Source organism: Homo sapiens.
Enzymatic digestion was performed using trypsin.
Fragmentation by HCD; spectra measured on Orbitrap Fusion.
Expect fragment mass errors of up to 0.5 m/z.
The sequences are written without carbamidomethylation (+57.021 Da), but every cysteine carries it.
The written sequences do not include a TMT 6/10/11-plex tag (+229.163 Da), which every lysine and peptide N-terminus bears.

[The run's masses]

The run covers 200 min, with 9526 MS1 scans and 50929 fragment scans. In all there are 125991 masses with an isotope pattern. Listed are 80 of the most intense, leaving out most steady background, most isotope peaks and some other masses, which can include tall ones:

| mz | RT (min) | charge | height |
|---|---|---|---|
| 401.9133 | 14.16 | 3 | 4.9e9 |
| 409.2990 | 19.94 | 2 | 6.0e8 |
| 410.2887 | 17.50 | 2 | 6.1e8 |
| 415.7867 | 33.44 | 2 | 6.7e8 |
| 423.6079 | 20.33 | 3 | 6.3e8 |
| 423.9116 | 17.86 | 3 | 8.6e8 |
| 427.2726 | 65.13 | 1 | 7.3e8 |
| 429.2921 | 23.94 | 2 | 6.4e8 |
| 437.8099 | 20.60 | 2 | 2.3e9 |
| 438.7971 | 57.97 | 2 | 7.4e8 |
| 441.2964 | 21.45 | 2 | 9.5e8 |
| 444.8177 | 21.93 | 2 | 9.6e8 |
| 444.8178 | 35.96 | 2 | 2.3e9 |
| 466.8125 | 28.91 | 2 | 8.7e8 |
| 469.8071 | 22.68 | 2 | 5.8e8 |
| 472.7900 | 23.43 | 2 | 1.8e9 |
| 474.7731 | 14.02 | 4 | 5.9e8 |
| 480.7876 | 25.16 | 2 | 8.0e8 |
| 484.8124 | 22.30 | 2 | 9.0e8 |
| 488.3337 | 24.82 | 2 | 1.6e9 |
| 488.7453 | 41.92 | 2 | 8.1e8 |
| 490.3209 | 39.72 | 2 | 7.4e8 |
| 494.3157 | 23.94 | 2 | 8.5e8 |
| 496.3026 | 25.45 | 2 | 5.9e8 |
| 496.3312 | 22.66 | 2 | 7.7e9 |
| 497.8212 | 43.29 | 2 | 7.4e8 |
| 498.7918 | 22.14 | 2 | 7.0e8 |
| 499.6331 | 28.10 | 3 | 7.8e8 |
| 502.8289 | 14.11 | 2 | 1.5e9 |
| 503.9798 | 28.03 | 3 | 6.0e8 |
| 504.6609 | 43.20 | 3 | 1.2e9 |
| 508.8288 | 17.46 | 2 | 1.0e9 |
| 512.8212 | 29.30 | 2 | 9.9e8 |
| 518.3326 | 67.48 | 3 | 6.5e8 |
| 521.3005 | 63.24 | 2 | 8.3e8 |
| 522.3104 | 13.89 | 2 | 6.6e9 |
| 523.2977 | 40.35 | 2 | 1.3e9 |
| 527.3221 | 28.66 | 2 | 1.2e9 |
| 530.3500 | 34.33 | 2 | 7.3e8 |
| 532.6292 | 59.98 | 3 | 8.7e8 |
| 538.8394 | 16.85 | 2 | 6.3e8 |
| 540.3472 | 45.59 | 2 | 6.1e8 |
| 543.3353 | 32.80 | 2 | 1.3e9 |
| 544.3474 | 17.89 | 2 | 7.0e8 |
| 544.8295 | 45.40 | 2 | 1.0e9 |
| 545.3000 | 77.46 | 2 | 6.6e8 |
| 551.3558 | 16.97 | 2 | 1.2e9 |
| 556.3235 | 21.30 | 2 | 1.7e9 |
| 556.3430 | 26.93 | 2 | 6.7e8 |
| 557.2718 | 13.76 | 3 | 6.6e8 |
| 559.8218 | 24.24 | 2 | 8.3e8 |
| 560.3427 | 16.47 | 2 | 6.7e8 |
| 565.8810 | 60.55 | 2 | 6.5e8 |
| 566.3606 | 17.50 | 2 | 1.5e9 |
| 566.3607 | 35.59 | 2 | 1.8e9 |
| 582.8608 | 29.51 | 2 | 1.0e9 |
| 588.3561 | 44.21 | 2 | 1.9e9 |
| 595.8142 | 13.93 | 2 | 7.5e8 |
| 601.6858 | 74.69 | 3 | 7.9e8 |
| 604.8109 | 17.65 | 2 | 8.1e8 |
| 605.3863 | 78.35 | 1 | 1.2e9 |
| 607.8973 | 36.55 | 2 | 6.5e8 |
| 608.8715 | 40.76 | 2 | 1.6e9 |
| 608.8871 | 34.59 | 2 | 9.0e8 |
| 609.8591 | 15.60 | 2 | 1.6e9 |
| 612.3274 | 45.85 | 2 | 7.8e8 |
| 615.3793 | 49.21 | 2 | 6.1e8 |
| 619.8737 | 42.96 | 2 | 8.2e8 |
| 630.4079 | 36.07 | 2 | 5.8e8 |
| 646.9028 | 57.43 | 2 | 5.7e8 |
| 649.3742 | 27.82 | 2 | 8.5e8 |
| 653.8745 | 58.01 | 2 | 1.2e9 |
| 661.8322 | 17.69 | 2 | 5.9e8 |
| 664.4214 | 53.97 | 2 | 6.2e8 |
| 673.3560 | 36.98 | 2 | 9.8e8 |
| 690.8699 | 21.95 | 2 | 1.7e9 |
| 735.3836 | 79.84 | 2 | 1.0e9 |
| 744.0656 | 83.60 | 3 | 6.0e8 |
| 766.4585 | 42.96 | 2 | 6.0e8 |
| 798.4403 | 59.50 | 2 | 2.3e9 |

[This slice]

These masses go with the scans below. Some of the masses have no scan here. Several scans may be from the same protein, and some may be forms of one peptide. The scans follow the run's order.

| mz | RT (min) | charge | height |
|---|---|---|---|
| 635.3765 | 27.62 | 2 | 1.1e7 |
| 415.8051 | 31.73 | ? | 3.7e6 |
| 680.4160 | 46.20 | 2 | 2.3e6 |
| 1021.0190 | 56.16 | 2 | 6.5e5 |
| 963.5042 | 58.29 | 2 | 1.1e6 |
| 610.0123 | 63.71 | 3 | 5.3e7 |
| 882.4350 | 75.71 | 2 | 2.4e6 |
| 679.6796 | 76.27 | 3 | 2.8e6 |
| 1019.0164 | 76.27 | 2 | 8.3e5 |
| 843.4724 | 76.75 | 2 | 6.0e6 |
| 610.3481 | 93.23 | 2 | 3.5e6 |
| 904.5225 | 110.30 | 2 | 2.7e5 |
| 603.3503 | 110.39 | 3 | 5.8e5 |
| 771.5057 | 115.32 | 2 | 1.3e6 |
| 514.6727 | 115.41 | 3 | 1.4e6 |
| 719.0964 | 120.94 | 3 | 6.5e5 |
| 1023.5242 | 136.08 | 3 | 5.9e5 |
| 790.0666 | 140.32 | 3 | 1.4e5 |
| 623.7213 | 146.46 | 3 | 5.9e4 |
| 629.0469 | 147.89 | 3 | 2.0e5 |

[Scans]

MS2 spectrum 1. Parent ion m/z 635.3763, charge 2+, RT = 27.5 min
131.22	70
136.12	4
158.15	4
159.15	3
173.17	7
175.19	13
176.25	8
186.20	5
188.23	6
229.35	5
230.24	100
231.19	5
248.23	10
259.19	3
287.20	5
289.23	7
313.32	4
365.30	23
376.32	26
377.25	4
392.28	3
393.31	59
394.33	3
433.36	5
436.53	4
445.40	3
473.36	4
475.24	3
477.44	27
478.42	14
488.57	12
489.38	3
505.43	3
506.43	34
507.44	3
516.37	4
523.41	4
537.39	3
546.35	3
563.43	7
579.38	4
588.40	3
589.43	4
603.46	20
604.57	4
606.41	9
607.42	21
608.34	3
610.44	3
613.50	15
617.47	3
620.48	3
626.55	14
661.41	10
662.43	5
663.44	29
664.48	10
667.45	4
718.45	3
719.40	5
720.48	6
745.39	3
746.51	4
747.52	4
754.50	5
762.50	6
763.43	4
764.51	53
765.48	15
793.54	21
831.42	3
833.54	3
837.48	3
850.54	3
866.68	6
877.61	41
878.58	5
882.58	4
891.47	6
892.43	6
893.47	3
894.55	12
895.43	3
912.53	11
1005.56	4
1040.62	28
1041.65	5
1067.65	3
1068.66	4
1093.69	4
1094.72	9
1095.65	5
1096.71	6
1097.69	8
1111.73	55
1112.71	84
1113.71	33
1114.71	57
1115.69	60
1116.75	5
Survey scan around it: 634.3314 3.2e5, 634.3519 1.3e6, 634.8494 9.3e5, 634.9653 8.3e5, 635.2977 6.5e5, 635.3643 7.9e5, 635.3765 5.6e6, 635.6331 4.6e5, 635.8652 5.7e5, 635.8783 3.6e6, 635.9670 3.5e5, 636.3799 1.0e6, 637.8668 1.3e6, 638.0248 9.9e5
Putative IDs:
* YITGETK - high
Source protein: Heat shock protein HSP 90-alpha (HSP90AA1, P07900) (or a close relative)
Peak identities: 376.32 y(1) | 477.44 y(2) | 606.41 y(3) | 663.44 y(4) | 764.51 y(5) | 877.61 y(6) | 393.31 b(1) | 506.43 b(2) | 607.42 b(3) | 664.48 b(4) | 793.54 b(5) | 894.55 b(6) | 588.40 y(3)-H2O | 746.51 y(5)-H2O | 365.30 a(1) | 579.38 a(3) | 626.55 precursor-H2O²⁺ | 136.12 Imm-Y | 377.25 y(1) 13C | 394.33 b(1) 13C | 507.44 b(2) 13C | 608.34 b(3) 13C | 765.48 y(5) 13C | 878.58 y(6) 13C | 895.43 b(6) 13C

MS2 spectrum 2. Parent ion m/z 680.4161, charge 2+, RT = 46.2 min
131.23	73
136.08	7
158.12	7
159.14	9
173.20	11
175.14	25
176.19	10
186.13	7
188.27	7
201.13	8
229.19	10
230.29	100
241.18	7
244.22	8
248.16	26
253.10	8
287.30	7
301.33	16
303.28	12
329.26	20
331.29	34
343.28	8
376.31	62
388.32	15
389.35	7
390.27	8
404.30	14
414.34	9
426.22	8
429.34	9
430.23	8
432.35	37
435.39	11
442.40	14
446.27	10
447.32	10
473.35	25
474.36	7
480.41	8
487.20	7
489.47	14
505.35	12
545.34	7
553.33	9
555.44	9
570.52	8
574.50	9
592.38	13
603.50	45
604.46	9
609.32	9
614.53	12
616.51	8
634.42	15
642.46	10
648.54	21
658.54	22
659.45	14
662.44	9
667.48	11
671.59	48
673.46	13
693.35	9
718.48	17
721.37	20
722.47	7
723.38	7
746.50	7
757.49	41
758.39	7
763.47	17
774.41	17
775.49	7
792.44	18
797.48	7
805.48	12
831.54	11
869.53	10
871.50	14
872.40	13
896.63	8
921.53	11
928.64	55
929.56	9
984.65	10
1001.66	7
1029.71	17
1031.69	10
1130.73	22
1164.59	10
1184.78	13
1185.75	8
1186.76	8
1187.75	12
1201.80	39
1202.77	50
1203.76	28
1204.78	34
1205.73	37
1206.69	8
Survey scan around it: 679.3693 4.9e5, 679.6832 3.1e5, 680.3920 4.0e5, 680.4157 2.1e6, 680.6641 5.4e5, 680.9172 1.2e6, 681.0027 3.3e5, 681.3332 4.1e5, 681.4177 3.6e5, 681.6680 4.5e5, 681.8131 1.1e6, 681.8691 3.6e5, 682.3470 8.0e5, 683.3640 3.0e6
Putative IDs:
* TTPIDNLK - high
Source protein: WD repeat-containing protein 17 (WDR17, Q8IZU2)
Peak identities: 376.31 y(1) | 489.47 y(2) | 603.50 y(3) | 718.48 y(4) | 831.54 y(5) | 928.64 y(6) | 1029.71 y(7) | 331.29 b(1) | 432.35 b(2) | 642.46 b(4) | 757.49 b(5) | 871.50 b(6) | 984.65 b(7) | 414.34 b(2)-H2O | 303.28 a(1) | 404.30 a(2) | 671.59 precursor-H2O²⁺ | 604.46 y(3) 13C | 758.39 b(5) 13C | 929.56 y(6) 13C

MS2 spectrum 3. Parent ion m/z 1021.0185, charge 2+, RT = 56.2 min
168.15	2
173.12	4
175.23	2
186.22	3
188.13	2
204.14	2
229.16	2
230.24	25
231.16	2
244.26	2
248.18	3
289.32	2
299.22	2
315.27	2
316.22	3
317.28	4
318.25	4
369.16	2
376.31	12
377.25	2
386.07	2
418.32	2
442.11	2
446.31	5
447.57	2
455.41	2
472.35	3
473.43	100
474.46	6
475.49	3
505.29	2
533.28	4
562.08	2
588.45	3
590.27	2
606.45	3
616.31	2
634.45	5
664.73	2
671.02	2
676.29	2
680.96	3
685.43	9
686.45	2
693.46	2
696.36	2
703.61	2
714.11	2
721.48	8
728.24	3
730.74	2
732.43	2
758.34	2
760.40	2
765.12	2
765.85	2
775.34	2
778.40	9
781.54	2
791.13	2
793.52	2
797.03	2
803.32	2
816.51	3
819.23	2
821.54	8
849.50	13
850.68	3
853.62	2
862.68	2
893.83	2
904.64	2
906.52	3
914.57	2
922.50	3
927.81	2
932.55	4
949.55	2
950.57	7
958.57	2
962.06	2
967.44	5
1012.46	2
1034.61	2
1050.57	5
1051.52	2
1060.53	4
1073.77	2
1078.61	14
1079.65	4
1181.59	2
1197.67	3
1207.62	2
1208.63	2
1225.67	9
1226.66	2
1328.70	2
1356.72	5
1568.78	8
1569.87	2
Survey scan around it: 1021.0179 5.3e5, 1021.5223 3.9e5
Putative IDs:
* SESTSGATQFMPDPK - high
Source protein: MICOS complex subunit MIC27 (APOOL, Q6UXV4)
Peak identities: 376.31 y(1) | 473.43 y(2) | 588.45 y(3) | 685.43 y(4) | 816.51 y(5) | 317.28 b(1) | 446.31 b(2) | 533.28 b(3) | 634.45 b(4) | 721.48 b(5) | 778.40 b(6) | 849.50 b(7) | 950.57 b(8) | 1078.61 b(9) | 1225.67 b(10) | 1356.72 b(11) | 1568.78 b(13) | 455.41 y(2)-H2O | 932.55 b(8)-H2O | 1060.53 b(9)-H2O | 418.32 a(2) | 505.29 a(3) | 606.45 a(4) | 693.46 a(5) | 821.54 a(7) | 922.50 a(8) | 1050.57 a(9) | 1197.67 a(10) | 377.25 y(1) 13C | 474.46 y(2) 13C | 686.45 y(4) 13C | 850.68 b(7) 13C | 1079.65 b(9) 13C | 1226.66 b(10) 13C | 1569.87 b(13) 13C

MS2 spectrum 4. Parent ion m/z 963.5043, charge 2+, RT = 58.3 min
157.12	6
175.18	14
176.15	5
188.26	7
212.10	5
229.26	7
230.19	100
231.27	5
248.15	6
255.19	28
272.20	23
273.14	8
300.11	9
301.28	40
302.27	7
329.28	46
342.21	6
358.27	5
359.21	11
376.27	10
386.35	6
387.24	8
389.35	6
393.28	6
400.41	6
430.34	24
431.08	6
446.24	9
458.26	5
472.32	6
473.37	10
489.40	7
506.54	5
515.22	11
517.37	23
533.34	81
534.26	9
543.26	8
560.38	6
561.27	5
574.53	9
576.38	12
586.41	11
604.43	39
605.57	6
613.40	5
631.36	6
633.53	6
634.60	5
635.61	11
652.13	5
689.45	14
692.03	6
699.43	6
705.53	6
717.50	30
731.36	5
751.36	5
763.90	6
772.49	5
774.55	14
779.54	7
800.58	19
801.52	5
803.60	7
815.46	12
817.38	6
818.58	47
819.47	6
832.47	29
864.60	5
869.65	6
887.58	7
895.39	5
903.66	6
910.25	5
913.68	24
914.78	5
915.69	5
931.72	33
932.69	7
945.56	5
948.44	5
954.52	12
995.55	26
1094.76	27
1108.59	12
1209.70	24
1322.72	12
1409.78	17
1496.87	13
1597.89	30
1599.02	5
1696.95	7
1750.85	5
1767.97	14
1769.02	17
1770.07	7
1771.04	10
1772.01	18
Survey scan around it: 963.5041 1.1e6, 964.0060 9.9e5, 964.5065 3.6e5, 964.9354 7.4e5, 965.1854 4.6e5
Putative IDs:
* VTSSITIYPSDSSSPR - high
Source protein: Leucine zipper protein 1 (LUZP1, Q86V48)
Peak identities: 175.18 y(1) | 272.20 y(2) | 359.21 y(3) | 446.24 y(4) | 533.34 y(5) | 832.47 y(8) | 995.55 y(9) | 1108.59 y(10) | 1209.70 y(11) | 1322.72 y(12) | 1409.78 y(13) | 705.53 y(13)²⁺ | 1496.87 y(14) | 1597.89 y(15) | 329.28 b(1) | 430.34 b(2) | 517.37 b(3) | 604.43 b(4) | 717.50 b(5) | 818.58 b(6) | 931.72 b(7) | 1094.76 b(8) | 157.12 y(1)-H2O | 255.19 y(2)-NH3 | 342.21 y(3)-NH3 | 631.36 y(6)-NH3 | 815.46 y(8)-NH3 | 586.41 b(4)-H2O | 699.43 b(5)-H2O | 800.58 b(6)-H2O | 913.68 b(7)-H2O | 301.28 a(1) | 489.40 a(3) | 576.38 a(4) | 689.45 a(5) | 903.66 a(7) | 954.52 precursor-H2O²⁺ | 534.26 y(5) 13C | 819.47 b(6) 13C | 914.78 b(7)-H2O 13C | 932.69 b(7) 13C | 1599.02 y(15) 13C

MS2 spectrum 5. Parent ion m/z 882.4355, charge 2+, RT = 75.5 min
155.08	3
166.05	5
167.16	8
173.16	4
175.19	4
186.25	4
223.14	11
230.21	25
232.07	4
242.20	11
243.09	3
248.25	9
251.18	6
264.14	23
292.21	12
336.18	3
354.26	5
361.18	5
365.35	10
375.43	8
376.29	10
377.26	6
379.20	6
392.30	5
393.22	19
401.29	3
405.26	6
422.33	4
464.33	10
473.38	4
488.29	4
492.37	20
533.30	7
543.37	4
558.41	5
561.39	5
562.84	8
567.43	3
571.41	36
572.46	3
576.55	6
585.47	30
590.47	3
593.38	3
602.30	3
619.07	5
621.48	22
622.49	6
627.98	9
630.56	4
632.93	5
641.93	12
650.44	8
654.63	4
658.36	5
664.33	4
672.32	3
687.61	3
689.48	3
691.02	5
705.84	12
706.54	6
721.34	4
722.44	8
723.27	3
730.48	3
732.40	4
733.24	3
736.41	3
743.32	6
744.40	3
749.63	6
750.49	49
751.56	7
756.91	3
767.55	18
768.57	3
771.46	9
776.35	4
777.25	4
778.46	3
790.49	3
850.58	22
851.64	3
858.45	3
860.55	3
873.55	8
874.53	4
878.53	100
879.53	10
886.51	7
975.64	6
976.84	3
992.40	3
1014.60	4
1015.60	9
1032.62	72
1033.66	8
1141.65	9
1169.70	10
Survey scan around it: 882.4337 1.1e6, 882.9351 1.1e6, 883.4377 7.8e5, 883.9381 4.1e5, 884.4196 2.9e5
Putative IDs:
* YVEEQPGHLQMGF - high
Source protein: MICOS complex subunit MIC27 (APOOL, Q6UXV4)
Peak identities: 223.14 y(2) | 354.26 y(3) | 886.51 y(8) | 393.22 b(1) | 492.37 b(2) | 621.48 b(3) | 750.49 b(4) | 878.53 b(5) | 975.64 b(6) | 1032.62 b(7) | 1169.70 b(8) | 585.47 b(8)²⁺ | 641.93 b(9)²⁺ | 336.18 y(3)-H2O | 627.98 y(11)-H2O²⁺ | 860.55 b(5)-H2O | 1015.60 b(7)-NH3 | 365.35 a(1) | 593.38 a(3) | 722.44 a(4) | 850.58 a(5) | 1141.65 a(8) | 464.33 y(4)-H2O or a(2) | 771.46 y(7)-H2O or b(11)²⁺ | 622.49 b(3) 13C | 751.56 b(4) 13C | 879.53 b(5) 13C | 1033.66 b(7) 13C

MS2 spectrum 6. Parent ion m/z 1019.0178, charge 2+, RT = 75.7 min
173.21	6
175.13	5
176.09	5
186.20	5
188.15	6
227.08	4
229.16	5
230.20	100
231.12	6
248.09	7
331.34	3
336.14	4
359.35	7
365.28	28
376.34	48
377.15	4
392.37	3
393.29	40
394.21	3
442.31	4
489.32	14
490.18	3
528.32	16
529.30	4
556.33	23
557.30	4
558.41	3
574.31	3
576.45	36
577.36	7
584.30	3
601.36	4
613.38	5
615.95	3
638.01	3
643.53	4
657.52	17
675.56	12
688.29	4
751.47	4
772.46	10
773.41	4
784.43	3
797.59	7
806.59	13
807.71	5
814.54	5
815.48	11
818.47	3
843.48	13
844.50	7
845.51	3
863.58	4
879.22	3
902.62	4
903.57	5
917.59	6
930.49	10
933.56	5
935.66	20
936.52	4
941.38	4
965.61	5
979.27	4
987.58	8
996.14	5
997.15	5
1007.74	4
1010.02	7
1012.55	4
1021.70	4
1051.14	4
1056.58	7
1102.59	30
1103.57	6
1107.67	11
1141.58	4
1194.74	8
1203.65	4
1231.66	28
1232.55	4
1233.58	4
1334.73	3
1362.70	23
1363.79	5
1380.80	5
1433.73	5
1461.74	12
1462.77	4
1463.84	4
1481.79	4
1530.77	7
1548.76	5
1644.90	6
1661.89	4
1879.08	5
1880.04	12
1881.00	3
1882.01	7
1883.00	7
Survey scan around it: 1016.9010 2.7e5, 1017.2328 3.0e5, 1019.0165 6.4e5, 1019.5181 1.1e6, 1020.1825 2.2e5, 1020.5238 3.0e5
Putative IDs:
* YYTS(fo)ASGDEMVSLK - fairly high
Source protein: Heat shock protein HSP 90-alpha (HSP90AA1, P07900)
Peak identities: 376.34 y(1) | 489.32 y(2) | 576.45 y(3) | 675.56 y(4) | 806.59 y(5) | 935.66 y(6) | 1107.67 y(8) | 1194.74 y(9) | 1380.80 y(11) | 1481.79 y(12) | 1644.90 y(13) | 393.29 b(1) | 556.33 b(2) | 772.46 b(4) | 843.48 b(5) | 930.49 b(6) | 987.58 b(7) | 1102.59 b(8) | 1231.66 b(9) | 1362.70 b(10) | 1461.74 b(11) | 1548.76 b(12) | 1661.89 b(13) | 359.35 y(1)-NH3 | 917.59 y(6)-H2O | 1530.77 b(12)-H2O | 365.28 a(1) | 528.32 a(2) | 815.48 a(5) | 902.62 a(6) | 1203.65 a(9) | 1433.73 a(11) | 657.52 b(3) or y(4)-H2O | 377.15 y(1) 13C | 394.21 b(1) 13C | 490.18 y(2) 13C | 557.30 b(2) 13C | 577.36 y(3) 13C | 773.41 b(4) 13C | 807.71 y(5) 13C | 844.50 b(5) 13C | 936.52 y(6) 13C | 1103.57 b(8) 13C | 1232.55 b(9) 13C | 1462.77 b(11) 13C

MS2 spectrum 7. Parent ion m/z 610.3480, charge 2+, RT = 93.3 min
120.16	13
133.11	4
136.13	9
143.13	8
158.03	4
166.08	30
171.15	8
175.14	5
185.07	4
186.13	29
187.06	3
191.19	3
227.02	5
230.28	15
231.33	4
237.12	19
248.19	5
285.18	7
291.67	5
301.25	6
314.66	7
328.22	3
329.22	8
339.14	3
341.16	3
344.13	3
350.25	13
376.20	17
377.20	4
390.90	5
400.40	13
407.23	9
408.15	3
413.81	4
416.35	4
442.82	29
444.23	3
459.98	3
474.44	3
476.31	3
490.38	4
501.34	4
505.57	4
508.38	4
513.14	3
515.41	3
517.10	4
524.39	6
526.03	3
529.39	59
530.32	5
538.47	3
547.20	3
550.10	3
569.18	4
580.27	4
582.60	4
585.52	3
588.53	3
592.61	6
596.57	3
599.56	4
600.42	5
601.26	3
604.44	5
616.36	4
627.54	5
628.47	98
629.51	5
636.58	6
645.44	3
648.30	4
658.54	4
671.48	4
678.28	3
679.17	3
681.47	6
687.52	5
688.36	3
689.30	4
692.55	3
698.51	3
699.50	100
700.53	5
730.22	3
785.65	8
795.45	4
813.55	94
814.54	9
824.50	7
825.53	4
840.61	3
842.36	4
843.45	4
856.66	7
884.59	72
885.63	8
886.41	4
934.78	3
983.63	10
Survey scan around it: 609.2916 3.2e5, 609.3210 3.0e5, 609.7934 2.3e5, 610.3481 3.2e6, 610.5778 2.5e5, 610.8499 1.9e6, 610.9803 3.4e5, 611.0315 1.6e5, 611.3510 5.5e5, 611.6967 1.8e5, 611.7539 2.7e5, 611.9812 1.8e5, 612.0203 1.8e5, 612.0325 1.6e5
Putative IDs:
* VAEVANAVAF - high
Source protein: ATP-binding cassette sub-family B member 10, mitochondrial (ABCB10, Q9NRK6)
Peak identities: 166.08 y(1) | 237.12 y(2) | 407.23 y(4) | 329.22 b(1) | 400.40 b(2) | 529.39 b(3) | 628.47 b(4) | 699.50 b(5) | 813.55 b(6) | 884.59 b(7) | 983.63 b(8) | 681.47 b(5)-H2O | 301.25 a(1) | 501.34 a(3) | 600.42 a(4) | 120.16 Imm-F | 530.32 b(3) 13C | 629.51 b(4) 13C | 700.53 b(5) 13C | 814.54 b(6) 13C | 885.63 b(7) 13C

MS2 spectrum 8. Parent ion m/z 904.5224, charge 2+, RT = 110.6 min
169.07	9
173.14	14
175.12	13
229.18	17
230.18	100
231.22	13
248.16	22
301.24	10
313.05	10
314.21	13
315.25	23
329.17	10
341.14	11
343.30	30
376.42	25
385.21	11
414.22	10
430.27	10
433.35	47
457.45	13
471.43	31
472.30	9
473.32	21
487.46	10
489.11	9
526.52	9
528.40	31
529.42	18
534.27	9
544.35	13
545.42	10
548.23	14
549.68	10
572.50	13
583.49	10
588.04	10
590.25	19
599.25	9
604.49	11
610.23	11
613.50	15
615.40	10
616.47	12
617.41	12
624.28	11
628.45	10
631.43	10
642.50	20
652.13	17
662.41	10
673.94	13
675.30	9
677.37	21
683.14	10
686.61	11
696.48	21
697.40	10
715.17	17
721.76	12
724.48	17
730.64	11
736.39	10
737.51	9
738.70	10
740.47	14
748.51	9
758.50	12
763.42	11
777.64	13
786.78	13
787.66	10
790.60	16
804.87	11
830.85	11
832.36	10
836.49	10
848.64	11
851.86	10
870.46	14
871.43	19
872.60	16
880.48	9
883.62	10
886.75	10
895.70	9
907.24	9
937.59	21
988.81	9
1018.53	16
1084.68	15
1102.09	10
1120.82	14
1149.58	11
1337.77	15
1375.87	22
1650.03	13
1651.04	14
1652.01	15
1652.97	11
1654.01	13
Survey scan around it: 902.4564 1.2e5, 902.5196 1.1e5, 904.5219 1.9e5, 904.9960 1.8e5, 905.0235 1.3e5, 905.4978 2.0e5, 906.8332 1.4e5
Putative IDs:
* IQGPVFFLEDGK - high
Source protein: WD repeat-containing protein 17 (WDR17, Q8IZU2)
Peak identities: 376.42 y(1) | 433.35 y(2) | 548.23 y(3) | 677.37 y(4) | 790.60 y(5) | 937.59 y(6) | 1084.68 y(7) | 1337.77 y(10) | 343.30 b(1) | 471.43 b(2) | 528.40 b(3) | 724.48 b(5) | 1375.87 b(10) | 315.25 a(1) | 696.48 a(5) | 895.70 precursor-H2O²⁺ | 472.30 b(2) 13C

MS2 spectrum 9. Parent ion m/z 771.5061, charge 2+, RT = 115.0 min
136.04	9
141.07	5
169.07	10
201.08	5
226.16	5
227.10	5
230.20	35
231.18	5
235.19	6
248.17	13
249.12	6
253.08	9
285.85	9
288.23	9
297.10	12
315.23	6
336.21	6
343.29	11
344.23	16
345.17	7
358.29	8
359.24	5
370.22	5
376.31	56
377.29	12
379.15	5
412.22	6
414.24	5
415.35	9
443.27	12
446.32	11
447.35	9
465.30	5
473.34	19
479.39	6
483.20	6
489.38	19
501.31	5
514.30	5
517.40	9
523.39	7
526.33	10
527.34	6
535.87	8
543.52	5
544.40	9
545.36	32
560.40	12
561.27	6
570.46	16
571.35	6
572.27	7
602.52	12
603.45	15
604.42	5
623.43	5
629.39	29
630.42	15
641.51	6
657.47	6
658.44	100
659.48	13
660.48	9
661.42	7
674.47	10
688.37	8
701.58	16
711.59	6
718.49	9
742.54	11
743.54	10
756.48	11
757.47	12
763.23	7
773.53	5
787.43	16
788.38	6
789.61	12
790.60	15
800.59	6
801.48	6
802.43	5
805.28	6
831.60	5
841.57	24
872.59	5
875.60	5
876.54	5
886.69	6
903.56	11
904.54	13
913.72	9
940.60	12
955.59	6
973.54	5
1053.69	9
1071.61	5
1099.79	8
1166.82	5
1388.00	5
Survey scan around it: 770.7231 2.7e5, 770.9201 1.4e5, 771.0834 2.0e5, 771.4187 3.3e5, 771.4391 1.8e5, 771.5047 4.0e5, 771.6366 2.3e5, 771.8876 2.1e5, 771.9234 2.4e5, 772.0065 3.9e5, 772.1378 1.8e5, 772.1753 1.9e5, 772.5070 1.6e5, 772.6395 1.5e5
Putative IDs:
* NVADLVVILK - high
Source protein: Interleukin enhancer-binding factor 2 (ILF2, Q12905)
Peak identities: 376.31 y(1) | 489.38 y(2) | 602.52 y(3) | 701.58 y(4) | 800.59 y(5) | 913.72 y(6) | 1099.79 y(8) | 344.23 b(1) | 443.27 b(2) | 514.30 b(3) | 629.39 b(4) | 742.54 b(5) | 841.57 b(6) | 940.60 b(7) | 1053.69 b(8) | 1166.82 b(9) | 358.29 y(1)-H2O | 415.35 a(2) | 377.29 y(1) 13C | 630.42 b(4) 13C

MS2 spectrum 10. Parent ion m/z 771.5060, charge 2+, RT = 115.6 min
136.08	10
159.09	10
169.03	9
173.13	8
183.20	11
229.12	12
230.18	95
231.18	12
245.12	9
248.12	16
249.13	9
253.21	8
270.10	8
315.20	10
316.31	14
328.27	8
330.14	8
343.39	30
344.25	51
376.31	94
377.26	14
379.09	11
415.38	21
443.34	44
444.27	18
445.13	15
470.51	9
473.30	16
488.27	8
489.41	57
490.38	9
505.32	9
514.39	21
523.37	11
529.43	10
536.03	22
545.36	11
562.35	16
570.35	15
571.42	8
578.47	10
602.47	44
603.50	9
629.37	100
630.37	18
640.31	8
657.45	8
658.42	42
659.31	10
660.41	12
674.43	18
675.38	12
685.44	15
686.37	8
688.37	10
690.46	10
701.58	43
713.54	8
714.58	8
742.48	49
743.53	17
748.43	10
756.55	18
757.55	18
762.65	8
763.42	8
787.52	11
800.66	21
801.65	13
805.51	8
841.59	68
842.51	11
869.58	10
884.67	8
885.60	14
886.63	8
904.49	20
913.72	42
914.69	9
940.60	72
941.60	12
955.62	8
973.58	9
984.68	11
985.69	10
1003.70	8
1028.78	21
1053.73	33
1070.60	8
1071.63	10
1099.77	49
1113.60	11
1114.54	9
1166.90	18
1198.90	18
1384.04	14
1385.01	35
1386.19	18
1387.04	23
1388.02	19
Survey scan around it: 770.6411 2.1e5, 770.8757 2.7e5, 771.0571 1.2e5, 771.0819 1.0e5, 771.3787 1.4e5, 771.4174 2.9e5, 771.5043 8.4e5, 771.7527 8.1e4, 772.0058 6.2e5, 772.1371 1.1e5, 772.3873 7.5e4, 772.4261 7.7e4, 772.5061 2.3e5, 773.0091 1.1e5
Same precursor as scan 9. Shared peaks include that scan's b(9), y(1), y(2), y(3), y(4), y(5), y(6) and y(8).
Putative IDs:
* NVADLVVILK - high
Source protein: Interleukin enhancer-binding factor 2 (ILF2, Q12905)
Peak identities: 376.31 y(1) | 489.41 y(2) | 602.47 y(3) | 701.58 y(4) | 800.66 y(5) | 913.72 y(6) | 1028.78 y(7) | 1099.77 y(8) | 1198.90 y(9) | 344.25 b(1) | 443.34 b(2) | 514.39 b(3) | 629.37 b(4) | 742.48 b(5) | 841.59 b(6) | 940.60 b(7) | 1053.73 b(8) | 1166.90 b(9) | 316.31 a(1) | 415.38 a(2) | 762.65 precursor-H2O²⁺ | 377.26 y(1) 13C | 444.27 b(2) 13C | 490.38 y(2) 13C | 603.50 y(3) 13C | 630.37 b(4) 13C | 743.53 b(5) 13C | 801.65 y(5) 13C | 842.51 b(6) 13C | 914.69 y(6) 13C | 941.60 b(7) 13C

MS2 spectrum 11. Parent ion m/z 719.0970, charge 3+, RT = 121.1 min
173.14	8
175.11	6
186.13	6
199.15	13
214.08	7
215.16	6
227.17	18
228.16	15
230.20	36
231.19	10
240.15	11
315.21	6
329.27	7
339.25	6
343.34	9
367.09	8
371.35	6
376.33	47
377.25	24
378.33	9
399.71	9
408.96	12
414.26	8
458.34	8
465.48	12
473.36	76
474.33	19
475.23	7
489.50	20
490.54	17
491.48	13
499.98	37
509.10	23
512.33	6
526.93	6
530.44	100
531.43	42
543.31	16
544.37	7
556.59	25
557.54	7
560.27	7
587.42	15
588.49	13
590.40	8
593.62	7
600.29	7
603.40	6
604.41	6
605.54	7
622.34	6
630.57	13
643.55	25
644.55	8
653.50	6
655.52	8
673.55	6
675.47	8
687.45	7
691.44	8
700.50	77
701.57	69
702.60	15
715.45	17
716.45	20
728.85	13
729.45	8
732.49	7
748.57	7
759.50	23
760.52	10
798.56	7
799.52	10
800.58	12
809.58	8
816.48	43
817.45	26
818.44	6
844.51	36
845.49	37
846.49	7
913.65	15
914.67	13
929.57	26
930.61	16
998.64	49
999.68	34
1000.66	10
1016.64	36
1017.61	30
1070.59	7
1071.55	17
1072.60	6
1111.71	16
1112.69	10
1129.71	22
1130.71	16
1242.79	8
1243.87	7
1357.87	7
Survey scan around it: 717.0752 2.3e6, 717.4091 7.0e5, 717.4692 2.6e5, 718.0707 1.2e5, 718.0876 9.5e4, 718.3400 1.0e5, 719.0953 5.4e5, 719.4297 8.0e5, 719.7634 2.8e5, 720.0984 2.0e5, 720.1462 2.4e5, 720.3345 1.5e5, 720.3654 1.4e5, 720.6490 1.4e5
Putative IDs:
* LAESEGLSLLNVGIGPK - high
Source protein: Structure-specific endonuclease subunit MUS81 (MUS81, Q96NY9)
Peak identities: 376.33 y(1) | 473.36 y(2) | 530.44 y(3) | 643.55 y(4) | 700.50 y(5) | 799.52 y(6) | 913.65 y(7) | 343.34 b(1) | 414.26 b(2) | 543.31 b(3) | 630.57 b(4) | 759.50 b(5) | 816.48 b(6) | 408.96 b(6)²⁺ | 929.57 b(7) | 465.48 b(7)²⁺ | 1016.64 b(8) | 509.10 b(8)²⁺ | 1129.71 b(9) | 1242.79 b(10) | 512.33 y(3)-H2O | 998.64 b(8)-H2O | 499.98 b(8)-H2O²⁺ | 1111.71 b(9)-H2O | 556.59 b(9)-H2O²⁺ | 474.33 y(2) 13C | 531.43 y(3) 13C | 544.37 b(3) 13C | 644.55 y(4) 13C | 760.52 b(5) 13C | 817.45 b(6) 13C | 930.61 b(7) 13C | 999.68 b(8)-H2O 13C | 1112.69 b(9)-H2O 13C | 1130.71 b(9) 13C | 1243.87 b(10) 13C

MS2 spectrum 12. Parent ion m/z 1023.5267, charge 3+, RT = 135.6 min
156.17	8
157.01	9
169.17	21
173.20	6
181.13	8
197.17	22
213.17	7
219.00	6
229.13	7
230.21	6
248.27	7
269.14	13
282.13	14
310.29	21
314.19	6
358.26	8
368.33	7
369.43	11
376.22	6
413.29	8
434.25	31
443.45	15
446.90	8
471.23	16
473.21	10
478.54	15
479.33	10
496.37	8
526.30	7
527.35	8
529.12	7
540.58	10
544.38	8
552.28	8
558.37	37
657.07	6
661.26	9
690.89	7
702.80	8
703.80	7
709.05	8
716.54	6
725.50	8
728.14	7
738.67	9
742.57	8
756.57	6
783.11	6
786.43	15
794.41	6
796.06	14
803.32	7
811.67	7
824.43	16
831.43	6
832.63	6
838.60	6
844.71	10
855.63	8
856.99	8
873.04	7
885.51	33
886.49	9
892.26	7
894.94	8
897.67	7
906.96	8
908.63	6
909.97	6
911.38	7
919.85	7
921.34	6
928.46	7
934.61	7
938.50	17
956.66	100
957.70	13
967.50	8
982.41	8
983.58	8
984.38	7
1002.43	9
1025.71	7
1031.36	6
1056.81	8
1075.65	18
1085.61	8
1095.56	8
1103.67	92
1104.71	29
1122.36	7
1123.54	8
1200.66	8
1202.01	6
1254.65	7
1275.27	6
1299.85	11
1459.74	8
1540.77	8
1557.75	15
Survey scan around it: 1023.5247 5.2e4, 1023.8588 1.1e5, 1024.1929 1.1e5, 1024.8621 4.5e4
Putative IDs:
* QLSPTEAFPVLVGDMDNSGSLNAQVIH - high
Source protein: Mitochondrial import receptor subunit TOM40 homolog (TOMM40, O96008)
Peak identities: 156.17 y(1) | 269.14 y(2) | 368.33 y(3) | 496.37 y(4) | 794.41 y(7) | 938.50 y(9) | 1254.65 y(12) | 1557.75 y(15) | 358.26 b(1) | 471.23 b(2) | 558.37 b(3) | 1103.67 b(8) | 1200.66 b(9) | 1075.65 a(8) | 443.45 b(6)²⁺ or a(2) | 885.51 b(6) or y(17)²⁺ | 956.66 b(16)-H2O²⁺ or b(7) | 1299.85 y(25)²⁺ or b(10) | 1104.71 b(8) 13C

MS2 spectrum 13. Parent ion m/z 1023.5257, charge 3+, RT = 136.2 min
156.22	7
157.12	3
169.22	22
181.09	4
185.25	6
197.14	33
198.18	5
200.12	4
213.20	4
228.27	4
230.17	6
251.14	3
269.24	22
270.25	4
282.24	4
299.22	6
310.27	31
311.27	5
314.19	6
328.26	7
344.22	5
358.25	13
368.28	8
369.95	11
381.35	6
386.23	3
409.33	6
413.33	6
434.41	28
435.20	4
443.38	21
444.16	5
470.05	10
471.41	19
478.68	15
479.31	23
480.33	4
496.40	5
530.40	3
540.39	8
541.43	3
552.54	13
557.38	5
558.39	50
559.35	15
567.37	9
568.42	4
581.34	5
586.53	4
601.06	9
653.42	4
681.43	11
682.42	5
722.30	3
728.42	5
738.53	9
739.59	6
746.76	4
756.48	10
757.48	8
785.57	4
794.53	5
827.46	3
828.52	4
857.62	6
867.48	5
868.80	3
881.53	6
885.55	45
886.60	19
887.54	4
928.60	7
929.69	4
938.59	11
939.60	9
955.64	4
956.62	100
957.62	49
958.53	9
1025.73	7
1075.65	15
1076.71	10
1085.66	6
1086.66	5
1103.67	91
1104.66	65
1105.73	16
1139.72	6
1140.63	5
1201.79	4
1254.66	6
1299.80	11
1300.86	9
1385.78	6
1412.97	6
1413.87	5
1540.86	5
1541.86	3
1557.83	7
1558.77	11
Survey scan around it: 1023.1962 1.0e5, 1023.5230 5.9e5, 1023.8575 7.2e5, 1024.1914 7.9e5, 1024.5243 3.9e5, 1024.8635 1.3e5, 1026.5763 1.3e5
Same precursor as scan 12. The peaks in common include scan 12's y(1), y(2), y(3), y(4), y(7), y(9), y(12) and y(15).
Putative IDs:
* QLSPTEAFPVLVGDMDNSGSLNAQVIH - high
Source protein: Mitochondrial import receptor subunit TOM40 homolog (TOMM40, O96008)
Peak identities: 156.22 y(1) | 269.24 y(2) | 368.28 y(3) | 496.40 y(4) | 567.37 y(5) | 681.43 y(6) | 794.53 y(7) | 881.53 y(8) | 938.59 y(9) | 470.05 y(9)²⁺ | 1025.73 y(10) | 1139.72 y(11) | 1254.66 y(12) | 1385.78 y(13) | 1557.83 y(15) | 358.25 b(1) | 471.41 b(2) | 558.39 b(3) | 756.48 b(5) | 956.62 b(7) | 1103.67 b(8) | 552.54 b(8)²⁺ | 601.06 b(9)²⁺ | 1412.97 b(11) | 479.31 y(4)-NH3 | 540.39 b(3)-H2O | 738.53 b(5)-H2O | 443.38 a(2) | 530.40 a(3) | 928.60 a(7) | 1075.65 a(8) | 885.55 b(6) or y(17)²⁺ | 1299.80 b(10) or y(25)²⁺ | 480.33 y(4)-NH3 13C | 559.35 b(3) 13C | 568.42 y(5) 13C | 682.42 y(6) 13C | 957.62 b(7) 13C | 1104.66 b(8) 13C | 1140.63 y(11) 13C | 1413.87 b(11) 13C

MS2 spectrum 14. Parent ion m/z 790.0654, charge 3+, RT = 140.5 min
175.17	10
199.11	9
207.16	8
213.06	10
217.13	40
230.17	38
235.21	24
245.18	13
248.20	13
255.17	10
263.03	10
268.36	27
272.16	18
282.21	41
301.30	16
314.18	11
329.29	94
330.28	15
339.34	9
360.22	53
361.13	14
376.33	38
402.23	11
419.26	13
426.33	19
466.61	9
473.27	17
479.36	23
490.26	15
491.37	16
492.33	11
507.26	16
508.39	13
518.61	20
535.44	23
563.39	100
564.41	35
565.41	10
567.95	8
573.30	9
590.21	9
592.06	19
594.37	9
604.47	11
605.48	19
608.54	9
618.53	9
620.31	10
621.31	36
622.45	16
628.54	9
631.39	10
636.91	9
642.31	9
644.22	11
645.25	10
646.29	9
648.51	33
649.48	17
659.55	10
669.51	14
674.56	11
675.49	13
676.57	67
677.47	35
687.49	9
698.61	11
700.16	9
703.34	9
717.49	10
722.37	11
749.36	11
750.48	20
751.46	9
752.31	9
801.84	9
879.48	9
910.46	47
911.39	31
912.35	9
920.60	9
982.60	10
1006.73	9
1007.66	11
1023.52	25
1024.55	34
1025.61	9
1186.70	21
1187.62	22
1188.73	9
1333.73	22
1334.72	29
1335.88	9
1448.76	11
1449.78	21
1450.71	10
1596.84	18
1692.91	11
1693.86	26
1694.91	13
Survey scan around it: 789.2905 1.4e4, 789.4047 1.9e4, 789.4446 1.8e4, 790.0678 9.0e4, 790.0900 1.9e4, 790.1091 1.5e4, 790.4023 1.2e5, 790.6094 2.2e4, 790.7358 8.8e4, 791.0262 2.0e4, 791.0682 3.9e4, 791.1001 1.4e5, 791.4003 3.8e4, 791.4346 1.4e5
Putative IDs:
* VPHIPFDFYLCEMAFPR - high
Source protein: Interleukin enhancer-binding factor 2 (ILF2, Q12905)
Peak identities: 175.17 y(1) | 272.16 y(2) | 419.26 y(3) | 490.26 y(4) | 621.31 y(5) | 750.48 y(6) | 910.46 y(7) | 1023.52 y(8) | 1186.70 y(9) | 1333.73 y(10) | 1448.76 y(11) | 1692.91 y(13) | 329.29 b(1) | 426.33 b(2) | 563.39 b(3) | 282.21 b(3)²⁺ | 676.57 b(4) | 920.60 b(6) | 518.61 b(7)²⁺ | 592.06 b(8)²⁺ | 255.17 y(2)-NH3 | 402.23 y(3)-NH3 | 473.27 y(4)-NH3 | 301.30 a(1) | 535.44 a(3) | 1007.66 a(7) | 648.51 y(15)³⁺ or a(4) | 564.41 b(3) 13C | 622.45 y(5) 13C | 677.47 b(4) 13C | 751.46 y(6) 13C | 911.39 y(7) 13C

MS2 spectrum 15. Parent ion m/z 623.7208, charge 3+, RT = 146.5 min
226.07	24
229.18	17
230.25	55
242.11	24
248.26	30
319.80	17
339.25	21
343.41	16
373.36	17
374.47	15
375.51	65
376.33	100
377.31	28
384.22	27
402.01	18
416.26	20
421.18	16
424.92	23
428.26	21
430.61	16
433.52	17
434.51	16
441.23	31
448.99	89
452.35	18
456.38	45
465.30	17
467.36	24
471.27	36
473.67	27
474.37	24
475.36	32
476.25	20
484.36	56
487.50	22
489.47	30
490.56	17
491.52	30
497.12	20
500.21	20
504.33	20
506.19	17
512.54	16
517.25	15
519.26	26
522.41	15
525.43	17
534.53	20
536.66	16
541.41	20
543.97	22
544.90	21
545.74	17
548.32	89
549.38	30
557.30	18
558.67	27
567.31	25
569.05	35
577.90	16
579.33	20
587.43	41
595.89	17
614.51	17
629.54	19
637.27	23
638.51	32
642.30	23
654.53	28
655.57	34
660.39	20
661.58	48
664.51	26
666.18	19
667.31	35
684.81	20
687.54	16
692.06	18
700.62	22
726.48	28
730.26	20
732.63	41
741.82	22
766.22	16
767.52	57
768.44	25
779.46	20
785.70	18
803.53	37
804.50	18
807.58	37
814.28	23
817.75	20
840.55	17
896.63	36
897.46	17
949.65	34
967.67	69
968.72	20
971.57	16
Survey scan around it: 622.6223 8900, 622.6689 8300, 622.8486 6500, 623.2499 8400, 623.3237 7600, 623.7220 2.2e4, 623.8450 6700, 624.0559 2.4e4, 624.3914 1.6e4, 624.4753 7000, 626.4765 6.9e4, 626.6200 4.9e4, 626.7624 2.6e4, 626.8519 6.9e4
Putative IDs:
* ILPTLEAVAALGN(deam)K - high
Source protein: Interleukin enhancer-binding factor 2 (ILF2, Q12905)
Peak identities: 376.33 y(1) | 491.52 y(2) | 548.32 y(3) | 732.63 y(5) | 803.53 y(6) | 487.50 y(8)²⁺ | 456.38 b(2) | 654.53 b(4) | 767.52 b(5) | 896.63 b(6) | 967.67 b(7) | 484.36 b(7)²⁺ | 474.37 y(2)-NH3 | 475.36 b(7)-H2O²⁺ | 661.58 b(11)²⁺ or y(4) | 377.31 y(1) 13C | 549.38 y(3) 13C | 768.44 b(5) 13C | 804.50 y(6) 13C | 897.46 b(6) 13C | 968.72 b(7) 13C

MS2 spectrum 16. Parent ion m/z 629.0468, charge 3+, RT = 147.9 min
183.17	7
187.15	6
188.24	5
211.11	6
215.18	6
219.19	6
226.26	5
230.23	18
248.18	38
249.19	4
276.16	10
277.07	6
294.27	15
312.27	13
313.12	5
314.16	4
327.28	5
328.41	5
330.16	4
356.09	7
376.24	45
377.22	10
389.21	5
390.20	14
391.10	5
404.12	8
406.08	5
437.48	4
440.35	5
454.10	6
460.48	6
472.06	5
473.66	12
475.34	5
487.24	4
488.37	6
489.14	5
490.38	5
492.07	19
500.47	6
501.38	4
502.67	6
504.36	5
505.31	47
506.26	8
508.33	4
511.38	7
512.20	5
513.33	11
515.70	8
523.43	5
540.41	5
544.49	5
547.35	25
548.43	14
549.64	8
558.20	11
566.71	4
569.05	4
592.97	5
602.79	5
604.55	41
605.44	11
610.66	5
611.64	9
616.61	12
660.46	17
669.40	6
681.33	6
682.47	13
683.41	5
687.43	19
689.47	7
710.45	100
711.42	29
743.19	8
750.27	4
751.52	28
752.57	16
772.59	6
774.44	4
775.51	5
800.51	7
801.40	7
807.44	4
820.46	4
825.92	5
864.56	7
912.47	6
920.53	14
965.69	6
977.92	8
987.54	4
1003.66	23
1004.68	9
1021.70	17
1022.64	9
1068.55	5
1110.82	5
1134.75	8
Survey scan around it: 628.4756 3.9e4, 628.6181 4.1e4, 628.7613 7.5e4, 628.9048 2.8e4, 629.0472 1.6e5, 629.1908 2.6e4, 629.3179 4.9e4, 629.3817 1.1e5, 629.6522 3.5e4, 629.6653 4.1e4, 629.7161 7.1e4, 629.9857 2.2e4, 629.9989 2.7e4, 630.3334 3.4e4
Putative IDs:
* FIGYPITLFVEK - high
Source protein: Heat shock protein HSP 90-alpha (HSP90AA1, P07900) (or a close relative)
Peak identities: 376.24 y(1) | 505.31 y(2) | 604.55 y(3) | 751.52 y(4) | 864.56 y(5) | 965.69 y(6) | 490.38 b(2) | 547.35 b(3) | 710.45 b(4) | 807.44 b(5) | 920.53 b(6) | 1021.70 b(7) | 1134.75 b(8) | 506.26 y(2) 13C | 605.44 y(3) 13C | 711.42 b(4) 13C | 752.57 y(4) 13C | 1022.64 b(7) 13C

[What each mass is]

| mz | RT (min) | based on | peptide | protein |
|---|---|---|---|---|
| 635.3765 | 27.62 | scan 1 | YITGETK | HSP90AA1 (or a close relative) |
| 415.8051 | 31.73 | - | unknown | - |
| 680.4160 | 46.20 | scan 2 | TTPIDNLK | WDR17 |
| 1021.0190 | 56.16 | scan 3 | SESTSGATQFMPDPK | APOOL |
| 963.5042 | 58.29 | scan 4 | VTSSITIYPSDSSSPR | LUZP1 |
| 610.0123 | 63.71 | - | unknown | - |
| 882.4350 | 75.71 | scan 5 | YVEEQPGHLQMGF | APOOL |
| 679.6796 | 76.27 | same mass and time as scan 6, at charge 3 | YYTS(fo)ASGDEMVSLK | HSP90AA1 |
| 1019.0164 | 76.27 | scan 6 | YYTS(fo)ASGDEMVSLK | HSP90AA1 |
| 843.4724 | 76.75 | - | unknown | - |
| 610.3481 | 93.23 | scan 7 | VAEVANAVAF | ABCB10 |
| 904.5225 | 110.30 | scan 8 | IQGPVFFLEDGK | WDR17 |
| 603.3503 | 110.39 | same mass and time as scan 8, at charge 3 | IQGPVFFLEDGK | WDR17 |
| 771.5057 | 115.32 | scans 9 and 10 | NVADLVVILK | ILF2 |
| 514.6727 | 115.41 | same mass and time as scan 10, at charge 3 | NVADLVVILK | ILF2 |
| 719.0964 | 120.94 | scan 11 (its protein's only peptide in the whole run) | LAESEGLSLLNVGIGPK | MUS81 (rests on one peptide) |
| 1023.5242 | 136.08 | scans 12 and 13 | QLSPTEAFPVLVGDMDNSGSLNAQVIH | TOMM40 |
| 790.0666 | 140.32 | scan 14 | VPHIPFDFYLCEMAFPR | ILF2 |
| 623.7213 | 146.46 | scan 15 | ILPTLEAVAALGN(deam)K | ILF2 |
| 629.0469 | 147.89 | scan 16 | FIGYPITLFVEK | HSP90AA1 (or a close relative) |

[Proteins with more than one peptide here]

- Scans 1, 6 and 16: 3 peptides of Heat shock protein HSP 90-alpha (HSP90AA1, P07900). These scans cover residues 213-224, 465-478 and 493-499 of its 732 residues. 2 of the peptides could also come from a close relative.
- Scans 2 and 8: 2 peptides of WD repeat-containing protein 17 (WDR17, Q8IZU2). These scans cover residues 302-309 and 1282-1293 of its 1322 residues.
- Scans 3 and 5: 2 peptides of MICOS complex subunit MIC27 (APOOL, Q6UXV4). These scans cover residues 53-65 and 235-249 of its 268 residues.
- Scans 9, 10, 14 and 15: 3 peptides of Interleukin enhancer-binding factor 2 (ILF2, Q12905). These scans cover residues 27-43 and 118-141 of its 390 residues.